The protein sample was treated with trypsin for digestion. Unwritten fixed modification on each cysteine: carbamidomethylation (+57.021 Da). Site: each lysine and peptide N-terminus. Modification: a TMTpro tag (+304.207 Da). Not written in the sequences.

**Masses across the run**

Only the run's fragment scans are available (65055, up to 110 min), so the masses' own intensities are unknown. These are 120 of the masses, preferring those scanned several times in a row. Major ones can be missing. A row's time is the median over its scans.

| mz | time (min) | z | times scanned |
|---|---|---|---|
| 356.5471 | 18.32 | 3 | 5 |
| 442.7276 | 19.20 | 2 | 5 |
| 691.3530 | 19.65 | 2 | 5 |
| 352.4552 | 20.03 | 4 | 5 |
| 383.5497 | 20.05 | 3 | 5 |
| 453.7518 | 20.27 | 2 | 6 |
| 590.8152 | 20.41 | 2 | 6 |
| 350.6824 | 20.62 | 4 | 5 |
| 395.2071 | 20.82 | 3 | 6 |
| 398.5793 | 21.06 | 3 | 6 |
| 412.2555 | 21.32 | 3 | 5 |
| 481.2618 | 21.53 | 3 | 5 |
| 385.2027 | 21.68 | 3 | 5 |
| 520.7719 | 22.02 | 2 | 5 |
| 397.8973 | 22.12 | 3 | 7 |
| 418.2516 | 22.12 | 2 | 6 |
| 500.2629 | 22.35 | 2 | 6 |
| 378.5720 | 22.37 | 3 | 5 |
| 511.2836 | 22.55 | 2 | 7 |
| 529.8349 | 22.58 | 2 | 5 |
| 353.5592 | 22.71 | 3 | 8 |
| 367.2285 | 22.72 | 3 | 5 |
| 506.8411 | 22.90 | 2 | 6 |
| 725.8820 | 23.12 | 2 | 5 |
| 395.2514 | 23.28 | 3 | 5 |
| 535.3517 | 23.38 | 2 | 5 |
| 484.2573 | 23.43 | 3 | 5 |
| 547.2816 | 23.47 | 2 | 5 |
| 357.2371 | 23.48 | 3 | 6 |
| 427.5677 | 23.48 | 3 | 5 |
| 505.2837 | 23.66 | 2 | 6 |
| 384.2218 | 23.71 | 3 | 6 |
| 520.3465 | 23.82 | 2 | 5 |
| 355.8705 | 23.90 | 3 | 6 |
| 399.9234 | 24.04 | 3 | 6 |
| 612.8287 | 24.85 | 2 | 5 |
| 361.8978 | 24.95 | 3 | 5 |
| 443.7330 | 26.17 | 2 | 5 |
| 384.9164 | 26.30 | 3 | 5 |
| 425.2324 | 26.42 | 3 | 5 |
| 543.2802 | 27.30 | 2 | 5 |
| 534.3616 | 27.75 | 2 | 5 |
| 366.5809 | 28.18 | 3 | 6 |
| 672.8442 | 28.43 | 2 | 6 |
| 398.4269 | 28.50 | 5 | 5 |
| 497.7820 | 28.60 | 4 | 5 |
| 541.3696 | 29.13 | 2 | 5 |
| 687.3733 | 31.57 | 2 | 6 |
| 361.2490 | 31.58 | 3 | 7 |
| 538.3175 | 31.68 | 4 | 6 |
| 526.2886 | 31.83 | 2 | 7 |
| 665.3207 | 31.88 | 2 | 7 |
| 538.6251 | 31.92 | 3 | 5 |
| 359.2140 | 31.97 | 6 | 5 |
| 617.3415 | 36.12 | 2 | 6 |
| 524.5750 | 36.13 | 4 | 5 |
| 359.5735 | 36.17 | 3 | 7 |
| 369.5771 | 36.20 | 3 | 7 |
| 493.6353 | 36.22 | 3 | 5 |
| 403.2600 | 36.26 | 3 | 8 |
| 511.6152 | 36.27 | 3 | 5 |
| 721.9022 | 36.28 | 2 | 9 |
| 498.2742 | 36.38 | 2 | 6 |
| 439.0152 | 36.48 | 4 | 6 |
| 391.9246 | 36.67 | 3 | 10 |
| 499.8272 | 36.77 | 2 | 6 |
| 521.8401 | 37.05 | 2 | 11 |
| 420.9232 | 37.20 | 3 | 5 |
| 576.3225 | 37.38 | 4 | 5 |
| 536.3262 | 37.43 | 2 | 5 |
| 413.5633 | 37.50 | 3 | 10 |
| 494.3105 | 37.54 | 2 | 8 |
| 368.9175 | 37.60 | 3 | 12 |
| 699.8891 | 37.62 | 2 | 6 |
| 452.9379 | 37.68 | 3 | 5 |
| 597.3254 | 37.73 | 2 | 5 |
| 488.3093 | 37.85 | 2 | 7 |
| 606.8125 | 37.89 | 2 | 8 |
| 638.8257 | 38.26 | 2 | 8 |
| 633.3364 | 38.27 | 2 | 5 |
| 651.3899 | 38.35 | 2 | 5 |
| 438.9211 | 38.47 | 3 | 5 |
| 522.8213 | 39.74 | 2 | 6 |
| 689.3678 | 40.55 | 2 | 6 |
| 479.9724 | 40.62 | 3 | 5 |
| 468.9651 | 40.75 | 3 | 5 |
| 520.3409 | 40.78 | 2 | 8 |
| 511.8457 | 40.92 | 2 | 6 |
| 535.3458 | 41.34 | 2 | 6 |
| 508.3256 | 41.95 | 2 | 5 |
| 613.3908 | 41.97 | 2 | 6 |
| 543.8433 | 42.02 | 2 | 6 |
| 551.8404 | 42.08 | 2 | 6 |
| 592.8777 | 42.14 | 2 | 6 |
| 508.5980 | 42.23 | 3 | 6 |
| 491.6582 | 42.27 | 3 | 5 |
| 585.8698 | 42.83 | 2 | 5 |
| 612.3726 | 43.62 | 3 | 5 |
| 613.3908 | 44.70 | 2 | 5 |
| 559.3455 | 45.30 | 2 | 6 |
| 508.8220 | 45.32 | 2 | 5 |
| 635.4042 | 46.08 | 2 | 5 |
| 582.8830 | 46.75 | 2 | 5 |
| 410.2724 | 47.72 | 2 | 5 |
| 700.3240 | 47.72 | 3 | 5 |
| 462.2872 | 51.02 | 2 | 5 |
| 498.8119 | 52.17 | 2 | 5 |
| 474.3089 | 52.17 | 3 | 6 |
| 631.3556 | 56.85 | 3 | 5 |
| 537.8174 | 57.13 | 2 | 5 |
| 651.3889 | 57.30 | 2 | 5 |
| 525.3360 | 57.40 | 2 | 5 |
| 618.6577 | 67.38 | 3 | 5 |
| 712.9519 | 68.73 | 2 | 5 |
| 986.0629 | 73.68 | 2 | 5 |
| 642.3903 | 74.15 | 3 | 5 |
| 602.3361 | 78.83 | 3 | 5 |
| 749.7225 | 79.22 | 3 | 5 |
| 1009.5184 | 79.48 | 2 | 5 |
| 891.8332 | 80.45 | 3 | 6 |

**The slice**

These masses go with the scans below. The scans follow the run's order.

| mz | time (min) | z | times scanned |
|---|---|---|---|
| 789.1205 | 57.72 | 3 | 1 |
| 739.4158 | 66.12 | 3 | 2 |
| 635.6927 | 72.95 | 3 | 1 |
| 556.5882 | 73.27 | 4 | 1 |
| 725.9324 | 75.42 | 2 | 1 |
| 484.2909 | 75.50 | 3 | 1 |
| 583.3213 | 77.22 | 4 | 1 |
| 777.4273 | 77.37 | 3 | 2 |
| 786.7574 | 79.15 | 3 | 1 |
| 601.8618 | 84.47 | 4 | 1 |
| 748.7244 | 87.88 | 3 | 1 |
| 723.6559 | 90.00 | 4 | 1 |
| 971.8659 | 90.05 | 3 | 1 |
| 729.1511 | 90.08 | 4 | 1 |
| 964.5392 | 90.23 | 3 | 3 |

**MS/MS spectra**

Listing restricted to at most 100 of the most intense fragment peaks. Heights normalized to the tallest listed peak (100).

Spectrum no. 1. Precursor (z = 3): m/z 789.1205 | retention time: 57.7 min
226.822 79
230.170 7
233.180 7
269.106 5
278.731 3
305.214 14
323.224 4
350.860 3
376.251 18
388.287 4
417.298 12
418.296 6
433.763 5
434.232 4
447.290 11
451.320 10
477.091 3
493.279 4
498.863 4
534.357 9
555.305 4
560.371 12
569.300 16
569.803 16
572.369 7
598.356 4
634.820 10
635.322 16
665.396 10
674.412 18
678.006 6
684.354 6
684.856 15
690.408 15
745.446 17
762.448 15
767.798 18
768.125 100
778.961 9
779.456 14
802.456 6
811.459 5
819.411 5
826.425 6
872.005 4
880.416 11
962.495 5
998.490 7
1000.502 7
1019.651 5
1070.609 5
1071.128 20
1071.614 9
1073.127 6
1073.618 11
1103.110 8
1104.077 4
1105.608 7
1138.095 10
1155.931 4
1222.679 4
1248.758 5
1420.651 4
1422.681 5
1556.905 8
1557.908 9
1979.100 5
Peak annotations: b4 674.412; b1 376.251; b5 745.446; whole tag 305.214; b3 560.371; y4 2+ 417.298; b2 447.290; y12-CH4SO M+1 1557.908; y12-CH4SO 1556.905; y6 1019.651; y9 1248.758
Possible peptides:
#1 AAINAPM[Oxidation]QGTAADIIKR [fairly confident]

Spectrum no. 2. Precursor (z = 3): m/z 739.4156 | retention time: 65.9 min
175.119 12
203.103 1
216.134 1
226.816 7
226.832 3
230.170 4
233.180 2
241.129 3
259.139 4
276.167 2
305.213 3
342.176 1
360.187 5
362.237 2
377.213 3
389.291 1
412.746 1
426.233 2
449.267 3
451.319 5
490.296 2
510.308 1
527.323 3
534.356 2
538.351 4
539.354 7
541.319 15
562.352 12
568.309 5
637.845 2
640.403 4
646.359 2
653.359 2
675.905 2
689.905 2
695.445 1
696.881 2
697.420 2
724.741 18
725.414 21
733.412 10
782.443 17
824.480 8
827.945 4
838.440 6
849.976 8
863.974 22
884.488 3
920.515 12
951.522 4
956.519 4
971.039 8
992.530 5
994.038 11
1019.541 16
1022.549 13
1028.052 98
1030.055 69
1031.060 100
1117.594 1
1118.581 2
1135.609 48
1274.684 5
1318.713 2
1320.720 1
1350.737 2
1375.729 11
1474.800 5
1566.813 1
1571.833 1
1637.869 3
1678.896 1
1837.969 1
Peak annotations: y10 1135.609; b13 2+ 863.974; b4 725.414; b12 2+ 782.443; b7 2+ 541.319; b3 562.352; y1 175.119; b14 2+ 920.515; y12-NH3 1375.729; precursor-H2O 3+ 733.412; b5 824.480; b15 2+ 971.039; y7 838.440; y13-NH3 1474.800; y10 2+ 568.309; y3-NH3 360.187; y11-NH3 1274.684; y8 951.522; y2-NH3 259.139; y14 2+ 827.945; y3 377.213; whole tag 305.213; y15 2+ 884.488; b2 449.267; y14-NH3 1637.869; y10-NH3 1118.581; y2 276.167; b10 2+ 689.905; a3 534.356; y12 2+ 696.881; y11-NH3 2+ 637.845; y4 490.296; b1 362.237; y5 653.359; a4 697.420; y11 2+ 646.359; int PSLQ 426.233; y10-H2O 1117.594; y16-NH3 1837.969
Possible peptides:
#1 GSLYVTRPSLQGYITTR [confident]

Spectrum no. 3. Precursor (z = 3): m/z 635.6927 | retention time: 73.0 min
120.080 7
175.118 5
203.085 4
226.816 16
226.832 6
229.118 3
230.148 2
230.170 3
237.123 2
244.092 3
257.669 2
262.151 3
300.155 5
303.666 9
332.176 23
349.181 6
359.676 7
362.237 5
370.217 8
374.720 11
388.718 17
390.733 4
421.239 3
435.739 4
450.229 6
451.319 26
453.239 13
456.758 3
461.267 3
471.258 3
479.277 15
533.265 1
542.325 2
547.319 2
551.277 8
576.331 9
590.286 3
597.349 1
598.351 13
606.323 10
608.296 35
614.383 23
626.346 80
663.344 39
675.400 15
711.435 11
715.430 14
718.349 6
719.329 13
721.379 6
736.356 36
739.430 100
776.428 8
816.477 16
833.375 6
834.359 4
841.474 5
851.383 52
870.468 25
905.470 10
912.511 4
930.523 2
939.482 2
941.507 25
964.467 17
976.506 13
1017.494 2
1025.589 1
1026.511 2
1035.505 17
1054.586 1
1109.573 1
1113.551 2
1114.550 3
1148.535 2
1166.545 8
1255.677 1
Peak annotations: b4 663.344; y1 451.319; y2 614.383; y4 816.477; y3 715.430; b7 976.506; b3 606.323; b6 905.470; b5 776.428; b6-CH4SO 841.474; b1 362.237; b7-CH4SO 912.511; b3-CH4SO 542.325; b8-CH4SO 1025.589
Possible peptides:
#1 GPM[Oxidation]GLEALTTYK [confident]

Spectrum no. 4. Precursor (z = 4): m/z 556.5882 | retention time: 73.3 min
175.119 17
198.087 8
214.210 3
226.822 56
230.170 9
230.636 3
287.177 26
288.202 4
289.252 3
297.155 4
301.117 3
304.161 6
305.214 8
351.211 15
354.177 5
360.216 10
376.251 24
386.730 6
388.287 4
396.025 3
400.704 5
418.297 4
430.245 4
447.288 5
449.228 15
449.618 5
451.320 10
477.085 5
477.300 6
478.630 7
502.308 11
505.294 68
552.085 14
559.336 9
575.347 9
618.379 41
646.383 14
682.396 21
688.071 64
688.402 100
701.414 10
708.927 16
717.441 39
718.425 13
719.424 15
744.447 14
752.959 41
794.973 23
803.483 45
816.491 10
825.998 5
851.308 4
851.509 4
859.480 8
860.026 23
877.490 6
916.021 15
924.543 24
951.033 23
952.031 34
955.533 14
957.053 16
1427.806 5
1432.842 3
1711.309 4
Peak annotations: b2 505.294; y11 2+ 803.483; y10 2+ 752.959; b3 618.379; y9 2+ 717.441; y4 2+ 287.177; y13 2+ 924.543; b1 376.251; y12 2+ 860.026; y11-NH3 2+ 794.973; y1 175.119; y9-NH3 2+ 708.927; b4 719.424; y10-NH3 2+ 744.447; precursor-H2O 4+ 552.085; y10 3+ 502.308; b4-H2O 701.414; y6-NH3 2+ 559.336; b6-H2O 859.480; whole tag 305.214; y9 3+ 478.630; b6 877.490; y2 304.161; a2 477.300; y8 3+ 449.618; b10 2+ 825.998; y12-NH3 2+ 851.509; y3 2+ 230.636
Possible peptides:
#1 AEITASLVKELRER [confident]

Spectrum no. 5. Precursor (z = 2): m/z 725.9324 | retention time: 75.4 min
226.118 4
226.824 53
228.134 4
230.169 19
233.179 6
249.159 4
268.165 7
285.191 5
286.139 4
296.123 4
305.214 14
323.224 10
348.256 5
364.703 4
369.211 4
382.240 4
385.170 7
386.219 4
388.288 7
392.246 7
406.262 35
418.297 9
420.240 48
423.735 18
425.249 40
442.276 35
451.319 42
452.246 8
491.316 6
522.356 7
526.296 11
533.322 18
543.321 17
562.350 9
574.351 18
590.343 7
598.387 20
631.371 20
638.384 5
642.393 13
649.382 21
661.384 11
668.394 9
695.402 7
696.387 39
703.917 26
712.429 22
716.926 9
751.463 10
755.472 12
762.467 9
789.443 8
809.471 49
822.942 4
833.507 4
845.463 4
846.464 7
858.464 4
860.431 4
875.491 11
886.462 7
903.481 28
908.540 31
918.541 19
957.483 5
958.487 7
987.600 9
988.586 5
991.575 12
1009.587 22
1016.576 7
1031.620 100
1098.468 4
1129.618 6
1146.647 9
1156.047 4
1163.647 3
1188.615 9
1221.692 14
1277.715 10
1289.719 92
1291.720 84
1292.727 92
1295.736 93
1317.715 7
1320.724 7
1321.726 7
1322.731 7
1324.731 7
Peak annotations: y9 1031.620; b4 809.471; b1 420.240; y4-NH3 425.249; b3 696.387; y4 442.276; b5 908.540; b6 1009.587; y8 918.541; b2 533.322; y5 543.321; whole tag 305.214; y6 642.393; y7 755.472; b6-H2O 991.575; y5-NH3 526.296; precursor-H2O 2+ 716.926; a3 668.394; int PGI 268.165; a1 392.246; int TPGI 369.211
Possible peptides:
#1 DLYLVTPGIR [confident]

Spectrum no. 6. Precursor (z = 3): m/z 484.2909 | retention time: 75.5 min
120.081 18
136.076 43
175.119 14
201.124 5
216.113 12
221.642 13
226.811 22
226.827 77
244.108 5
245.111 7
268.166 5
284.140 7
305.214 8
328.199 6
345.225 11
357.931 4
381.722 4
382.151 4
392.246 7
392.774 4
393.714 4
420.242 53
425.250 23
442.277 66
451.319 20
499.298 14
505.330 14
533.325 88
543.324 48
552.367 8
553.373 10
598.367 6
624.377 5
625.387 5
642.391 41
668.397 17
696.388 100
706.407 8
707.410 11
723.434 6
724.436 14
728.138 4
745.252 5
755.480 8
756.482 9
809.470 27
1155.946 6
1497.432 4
The same neutral mass as scan 5, in a different charge state and at about the same time. The peaks in common include scan 5's b1, b2, b3, b4, y4, y5, y6 and y7.
Peak annotations: b3 696.388; b2 533.325; y4 442.277; b1 420.242; y5 543.324; imm(Y) 136.076; y6 642.391; b4 809.470; y4-NH3 425.250; a3 668.397; y1 175.119; a2 505.330; y4 2+ 221.642; y3 345.225; whole tag 305.214; y7 755.480; a1 392.246; y3-NH3 328.199; int VT 201.124; int PGI 268.166; y6-H2O 624.377
Possible peptides:
#1 DLYLVTPGIR [confident]

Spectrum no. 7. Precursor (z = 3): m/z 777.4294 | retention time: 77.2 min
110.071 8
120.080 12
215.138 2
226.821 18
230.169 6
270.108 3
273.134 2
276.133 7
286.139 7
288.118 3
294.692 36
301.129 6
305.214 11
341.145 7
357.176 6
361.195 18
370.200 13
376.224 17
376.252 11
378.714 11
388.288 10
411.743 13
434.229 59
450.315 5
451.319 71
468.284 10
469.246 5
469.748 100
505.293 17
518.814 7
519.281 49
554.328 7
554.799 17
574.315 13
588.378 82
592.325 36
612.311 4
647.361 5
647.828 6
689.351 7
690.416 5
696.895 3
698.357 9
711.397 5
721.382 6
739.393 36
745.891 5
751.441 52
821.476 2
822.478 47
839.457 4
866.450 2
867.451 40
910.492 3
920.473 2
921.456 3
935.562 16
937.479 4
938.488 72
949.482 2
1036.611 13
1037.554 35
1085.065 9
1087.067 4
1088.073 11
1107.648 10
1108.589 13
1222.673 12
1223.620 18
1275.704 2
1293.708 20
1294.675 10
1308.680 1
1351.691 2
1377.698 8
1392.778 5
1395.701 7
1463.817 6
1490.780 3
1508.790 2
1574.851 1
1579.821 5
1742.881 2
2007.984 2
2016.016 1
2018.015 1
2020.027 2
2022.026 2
Peak annotations: y2 588.378; b6 938.488; y1 451.319; y3 751.441; y4 822.478; b5 867.451; b4 739.393; y2 2+ 294.692; b3 592.325; b7 1037.554; y9 1293.708; b9 1223.620; b2 505.293; y3 2+ 376.224; y5 935.562; y4 2+ 411.743; b8 1108.589; y6 1036.611; b3-H2O 574.315; imm(F) 120.080; y8 1222.673; whole tag 305.214; b1 376.252; y5 2+ 468.284; y7 1107.648; b11-H2O 1377.698; imm(H) 110.071; b11 1395.701; int FQ 276.133; int VAD 286.139; y6 2+ 518.814; y7 2+ 554.328; b4-H2O 721.382; int AVAD 357.176; y11 1463.817; int YH 301.129; y10 1392.778; b13 1579.821; a4 711.397; y9 2+ 647.361; a5 839.457; a6 910.492; int DAT 288.118; y10 2+ 696.895; b6-NH3 921.456; int DAT-H2O 270.108; b12-H2O 1490.780; int YH-CO 273.134; b12 1508.790; int TL 215.138; b14 1742.881; b6-H2O 920.473; y9-H2O 1275.704; y12-NH3 1574.851
Possible peptides:
#1 AESFQAVADATLAYHK [confident]

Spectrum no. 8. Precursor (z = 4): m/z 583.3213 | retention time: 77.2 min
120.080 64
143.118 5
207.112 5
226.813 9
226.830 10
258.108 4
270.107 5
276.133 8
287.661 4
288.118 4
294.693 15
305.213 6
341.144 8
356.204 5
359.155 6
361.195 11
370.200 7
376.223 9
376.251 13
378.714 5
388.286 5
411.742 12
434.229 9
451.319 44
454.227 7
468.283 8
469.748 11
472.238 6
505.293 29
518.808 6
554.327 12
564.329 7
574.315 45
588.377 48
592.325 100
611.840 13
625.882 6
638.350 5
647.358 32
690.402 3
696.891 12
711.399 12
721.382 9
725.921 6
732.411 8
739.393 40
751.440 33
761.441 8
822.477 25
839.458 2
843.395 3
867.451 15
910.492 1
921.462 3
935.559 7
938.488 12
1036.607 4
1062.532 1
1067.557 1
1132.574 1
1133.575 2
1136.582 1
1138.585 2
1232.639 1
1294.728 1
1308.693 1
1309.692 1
The same neutral mass as scan 7, at another charge and at about the same time. The peaks in common include scan 7's y4 2+, y5, y5 2+, y6, y6 2+, y7 2+, y9 2+ and y10 2+.
Peak annotations: b3 592.325; imm(F) 120.080; y2 588.377; b3-H2O 574.315; y1 451.319; b4 739.393; y3 751.440; y9 2+ 647.358; b2 505.293; y4 822.477; y2 2+ 294.693; b5 867.451; y8 2+ 611.840; b1 376.251; y10 2+ 696.891; y4 2+ 411.742; b6 938.488; a4 711.399; y7 2+ 554.327; b4-H2O 721.382; y3 2+ 376.223; y5 2+ 468.283; int FQ 276.133; y11 2+ 732.411; a3 564.329; y5 935.559; y6 2+ 518.808; int ADAT 359.155; whole tag 305.213; int DAT-H2O 270.107; y9-H2O 2+ 638.350; int ADA 258.108; int DAT 288.118; y6 1036.607; b6-NH3 921.462; a5 839.458; a6 910.492
Possible peptides:
#1 AESFQAVADATLAYHK [confident]

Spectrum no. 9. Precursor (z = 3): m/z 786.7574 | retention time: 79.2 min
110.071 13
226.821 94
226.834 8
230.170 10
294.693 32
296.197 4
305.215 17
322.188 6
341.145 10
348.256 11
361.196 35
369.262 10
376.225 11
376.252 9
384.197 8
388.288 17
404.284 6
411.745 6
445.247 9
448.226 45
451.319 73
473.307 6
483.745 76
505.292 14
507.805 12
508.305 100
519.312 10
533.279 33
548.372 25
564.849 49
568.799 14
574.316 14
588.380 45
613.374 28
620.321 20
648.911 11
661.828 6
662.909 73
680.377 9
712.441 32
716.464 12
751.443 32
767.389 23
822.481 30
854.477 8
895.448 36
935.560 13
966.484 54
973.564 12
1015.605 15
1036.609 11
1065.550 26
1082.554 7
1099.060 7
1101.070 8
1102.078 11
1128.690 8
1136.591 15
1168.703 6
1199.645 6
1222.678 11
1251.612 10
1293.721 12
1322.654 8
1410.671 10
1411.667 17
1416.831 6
Relative to scan 7, the neutral mass is about 27.98 Da heavier. The peaks in common include that scan's y3, y3 2+, y4, y4 2+, y5, y6, y8 and y9. Shifted by that mass: that scan's b3 to 620.321, b4 to 767.389, b5 to 895.448, b6 to 966.484, b7 to 1065.550.
Peak annotations: y1 451.319; b6 966.484; y2 588.380; b5 895.448; y3 751.443; y2 2+ 294.693; y4 822.481; b7 1065.550; b4 767.389; b3 620.321; whole tag 305.215; b8 1136.591; b2 505.292; y5 935.560; imm(H) 110.071; y9 1293.721; y3 2+ 376.225; a1 348.256; y6 1036.609; y8 1222.678; b9 1251.612; b1 376.252; b10 1322.654; y4 2+ 411.745
Possible peptides:
#1 AES[Formyl]FQAVADATLAYHK [fairly confident]

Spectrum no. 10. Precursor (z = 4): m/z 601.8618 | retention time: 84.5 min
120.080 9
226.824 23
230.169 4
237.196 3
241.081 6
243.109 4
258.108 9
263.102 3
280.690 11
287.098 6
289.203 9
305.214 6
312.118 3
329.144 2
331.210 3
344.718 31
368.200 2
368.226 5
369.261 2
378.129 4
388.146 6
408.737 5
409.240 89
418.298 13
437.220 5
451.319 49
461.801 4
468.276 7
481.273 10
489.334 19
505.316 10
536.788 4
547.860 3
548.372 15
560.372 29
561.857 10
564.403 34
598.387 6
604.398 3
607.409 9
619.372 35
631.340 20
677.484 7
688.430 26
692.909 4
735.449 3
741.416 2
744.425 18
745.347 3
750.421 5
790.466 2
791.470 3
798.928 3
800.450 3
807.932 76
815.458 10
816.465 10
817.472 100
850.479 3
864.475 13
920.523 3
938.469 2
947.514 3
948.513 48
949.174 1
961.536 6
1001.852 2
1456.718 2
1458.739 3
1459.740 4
Peak annotations: b9 2+ 807.932; y1 451.319; b6 2+ 619.372; y2 564.403; b10 2+ 864.475; b5 2+ 561.857; b4 2+ 505.316; imm(F) 120.080; y3 677.484; whole tag 305.214; b8 2+ 750.421; b3 2+ 461.801; int DFD 378.129; b7 2+ 692.909; b1 2+ 369.261; b8-H2O 2+ 741.416
Possible peptides:
#1 KANSLDFDDLLLK [confident]

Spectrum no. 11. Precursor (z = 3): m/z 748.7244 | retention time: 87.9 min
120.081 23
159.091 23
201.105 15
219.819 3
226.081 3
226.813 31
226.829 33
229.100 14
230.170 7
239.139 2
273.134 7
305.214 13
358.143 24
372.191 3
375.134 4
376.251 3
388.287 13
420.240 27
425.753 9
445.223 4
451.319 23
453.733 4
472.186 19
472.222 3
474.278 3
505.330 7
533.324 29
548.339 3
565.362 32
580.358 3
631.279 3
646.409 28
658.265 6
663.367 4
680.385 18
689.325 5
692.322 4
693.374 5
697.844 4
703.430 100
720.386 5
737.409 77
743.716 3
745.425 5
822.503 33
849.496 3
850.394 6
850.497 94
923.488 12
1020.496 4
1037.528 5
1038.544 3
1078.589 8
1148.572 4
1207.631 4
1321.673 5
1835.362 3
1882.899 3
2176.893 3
Peak annotations: b4 703.430; b5 850.497; y4 737.409; a5 822.503; y2 565.362; b2 533.324; b3 646.409; b1 420.240; int PME 358.143; imm(F) 120.081; y1 451.319; imm(W) 159.091; int PMEN 472.186; y3 680.385; int PM-CO 201.105; int PM 229.100; whole tag 305.214; y5 923.488; b7 1078.589; a2 505.330; int PMENW 658.265; b9 1321.673; y4-NH3 720.386; y6 1037.528; y9-NH3 2+ 689.325; y3-NH3 663.367; y5-NH3 2+ 453.733; b8 1207.631; y6-NH3 1020.496; int MEN 375.134; y7-H2O 1148.572; y2-NH3 548.339
Possible peptides:
#1 DILGFPMENWGDNK [confident]

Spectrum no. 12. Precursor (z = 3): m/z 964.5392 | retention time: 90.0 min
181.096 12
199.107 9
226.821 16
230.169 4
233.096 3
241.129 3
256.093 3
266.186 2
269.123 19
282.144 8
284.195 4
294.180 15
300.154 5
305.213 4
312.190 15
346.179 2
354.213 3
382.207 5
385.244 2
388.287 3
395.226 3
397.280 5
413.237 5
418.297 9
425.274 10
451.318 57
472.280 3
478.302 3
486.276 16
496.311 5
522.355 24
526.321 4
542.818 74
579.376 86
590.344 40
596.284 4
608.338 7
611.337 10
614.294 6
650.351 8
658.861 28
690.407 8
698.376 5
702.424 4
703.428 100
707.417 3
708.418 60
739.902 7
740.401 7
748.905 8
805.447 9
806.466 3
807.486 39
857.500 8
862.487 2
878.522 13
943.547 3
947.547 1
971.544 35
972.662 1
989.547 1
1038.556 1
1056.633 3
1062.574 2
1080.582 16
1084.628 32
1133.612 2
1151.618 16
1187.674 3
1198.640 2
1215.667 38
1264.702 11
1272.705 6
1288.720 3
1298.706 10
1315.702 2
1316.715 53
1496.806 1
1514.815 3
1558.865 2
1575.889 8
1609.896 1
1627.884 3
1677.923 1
Peak annotations: b4 703.428; y3 579.376; y4 708.418; y1 451.318; b10 1316.715; b3 590.344; y5 807.486; b9 1215.667; b7 971.544; b8 1084.628; y2 522.355; int PGN 269.123; y9 1151.618; y8 1080.582; int PTI 312.190; int PTI-H2O 294.180; y6 878.522; int TP-H2O 181.096; y10 1264.702; int PTILAD 611.337; int PTIL 425.274; b10-H2O 1298.706; b1 418.297; int TP 199.107; int TPT-H2O 282.144; y4-H2O 690.407; b6 857.500; y13 1575.889; int PGNLMT 614.294; int TPTI 413.237; int PTILA 496.311; int TPT 300.154; int LPGN 382.207; whole tag 305.213; a10 1288.720; b12 1514.815; a8 1056.633; a9 1187.674; a7 943.547; int MT 233.096; b13 1627.884; int LMT 346.179; y8-H2O 1062.574; y9-H2O 1133.612; b9-NH3 1198.640; y13-NH3 1558.865; y7-H2O 947.547; b12-H2O 1496.806; b13-H2O 1609.896
Possible peptides:
#1 LGDLPGNLMTPTILADSAVEGAK [confident]

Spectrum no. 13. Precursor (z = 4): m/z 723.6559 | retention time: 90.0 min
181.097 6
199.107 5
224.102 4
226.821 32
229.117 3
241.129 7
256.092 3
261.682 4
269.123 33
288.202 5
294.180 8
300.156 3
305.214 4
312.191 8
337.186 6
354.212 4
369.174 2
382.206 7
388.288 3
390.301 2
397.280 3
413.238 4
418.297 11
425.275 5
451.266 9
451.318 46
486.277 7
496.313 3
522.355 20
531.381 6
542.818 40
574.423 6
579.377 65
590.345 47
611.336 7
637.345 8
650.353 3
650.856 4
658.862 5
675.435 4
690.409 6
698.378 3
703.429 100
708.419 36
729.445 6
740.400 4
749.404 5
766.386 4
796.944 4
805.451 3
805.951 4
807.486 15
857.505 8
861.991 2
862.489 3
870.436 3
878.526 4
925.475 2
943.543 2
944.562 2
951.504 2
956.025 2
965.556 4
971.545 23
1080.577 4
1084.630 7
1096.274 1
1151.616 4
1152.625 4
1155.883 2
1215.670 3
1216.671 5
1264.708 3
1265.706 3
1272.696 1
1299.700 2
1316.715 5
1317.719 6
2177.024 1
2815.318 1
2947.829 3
The same neutral mass as scan 12, in a different charge state and at about the same time. The peaks in common include that scan's y2, y3, y4, y5, y6, y8, y9 and y10.
Peak annotations: b4 703.429; y3 579.377; b3 590.345; y1 451.318; y4 708.419; int PGN 269.123; b7 971.545; y2 522.355; y5 807.486; b1 418.297; int PTI 312.191; int PTI-H2O 294.180; b6 857.505; int LPGN 382.206; b8 1084.630; int PTILAD 611.336; y4-H2O 690.409; int TP-H2O 181.097; b10 M+1 1317.719; int PTIL 425.275; b10 1316.715; int TP 199.107; whole tag 305.214; y7 965.556; a4 675.435; y9 M+1 1152.625; y8 1080.577; y2 2+ 261.682; int TPTI 413.238; y9 1151.616; y6 878.526; int DL 229.117; int PTILA 496.313; y10 M+1 1265.706; b9 1215.670; int TPT 300.156; y10 1264.708; a1 390.301; b10-NH3 1299.700
Possible peptides:
#1 LGDLPGNLMTPTILADSAVEGAK [confident]

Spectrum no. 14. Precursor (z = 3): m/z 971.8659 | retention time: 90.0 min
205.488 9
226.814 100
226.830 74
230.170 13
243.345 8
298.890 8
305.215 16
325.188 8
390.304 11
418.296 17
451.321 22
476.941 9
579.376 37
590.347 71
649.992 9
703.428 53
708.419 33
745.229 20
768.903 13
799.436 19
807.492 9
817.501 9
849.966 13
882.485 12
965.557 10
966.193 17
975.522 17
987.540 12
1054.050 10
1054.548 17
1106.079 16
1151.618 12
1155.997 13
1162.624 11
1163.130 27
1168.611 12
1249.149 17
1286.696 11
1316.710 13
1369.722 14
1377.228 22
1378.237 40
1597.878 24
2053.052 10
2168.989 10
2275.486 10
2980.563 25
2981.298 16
Relative to scan 12, this peptide measures about 21.98 Da heavier. Shared peaks include scan 12's b1, b3, b4, b10, y1, y3, y4 and y5. Shifted by that mass: that scan's y10 to 1286.696, y13 to 1597.878.
Peak annotations: b3 590.347; b4 703.428; y3 579.376; y4 708.419; y20 2+ M+1 1163.130; y13 1597.878; y1 451.321; y13 2+ 799.436; precursor-NH3 3+ 966.193; b1 418.296; y19 2+ 1106.079; whole tag 305.215; y14 2+ 849.966; b10 1316.710; a1 390.304; y10 1286.696; y20 2+ 1162.624; y7 965.557; y5 807.492
Possible peptides:
#1 LGDLPGNLMTPTILADSAVEGAK + a sodium ion in place of a proton (+21.982 Da) (site open) [fairly confident]

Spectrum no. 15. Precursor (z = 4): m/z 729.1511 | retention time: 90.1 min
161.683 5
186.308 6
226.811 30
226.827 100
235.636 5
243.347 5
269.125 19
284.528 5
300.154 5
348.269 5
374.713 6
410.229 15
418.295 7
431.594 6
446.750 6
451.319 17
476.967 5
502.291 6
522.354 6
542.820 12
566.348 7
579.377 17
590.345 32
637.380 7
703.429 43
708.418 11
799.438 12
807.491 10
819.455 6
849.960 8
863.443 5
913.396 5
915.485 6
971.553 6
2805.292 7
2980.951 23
Same neutral mass as scan 14, in a different charge state and at about the same time. The peaks in common include scan 14's b3, b4, y1, y3, y4, y5, y13 2+ and y14 2+.
Peak annotations: b4 703.429; b3 590.345; int PGN 269.125; y1 451.319; y3 579.377; y13 2+ 799.438; y4 708.418; y5 807.491; y14 2+ 849.960; b1 418.295; y15 2+ 915.485; b7 971.553; y2 522.354; int TPT 300.154
Possible peptides:
#1 LGDLPGNLMTPTILADSAVEGAK + a sodium ion in place of a proton (+21.982 Da) (site open) [fairly confident]

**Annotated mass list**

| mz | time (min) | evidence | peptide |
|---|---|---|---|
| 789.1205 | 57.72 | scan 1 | AAINAPM[Oxidation]QGTAADIIKR |
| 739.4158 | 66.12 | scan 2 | GSLYVTRPSLQGYITTR |
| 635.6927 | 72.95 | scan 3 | GPM[Oxidation]GLEALTTYK |
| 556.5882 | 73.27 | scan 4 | AEITASLVKELRER |
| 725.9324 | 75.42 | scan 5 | DLYLVTPGIR |
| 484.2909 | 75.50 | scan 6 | DLYLVTPGIR |
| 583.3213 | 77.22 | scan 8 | AESFQAVADATLAYHK |
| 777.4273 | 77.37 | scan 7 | AESFQAVADATLAYHK |
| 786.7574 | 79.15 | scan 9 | AES[Formyl]FQAVADATLAYHK |
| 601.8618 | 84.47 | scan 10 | KANSLDFDDLLLK |
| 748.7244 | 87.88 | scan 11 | DILGFPMENWGDNK |
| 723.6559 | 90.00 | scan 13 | LGDLPGNLMTPTILADSAVEGAK |
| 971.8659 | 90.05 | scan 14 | LGDLPGNLMTPTILADSAVEGAK, carrying a sodium ion in place of a proton (+21.982 Da) at an undetermined site |
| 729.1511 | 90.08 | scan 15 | LGDLPGNLMTPTILADSAVEGAK + a sodium ion in place of a proton (+21.982 Da) (site open) |
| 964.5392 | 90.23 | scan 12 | LGDLPGNLMTPTILADSAVEGAK |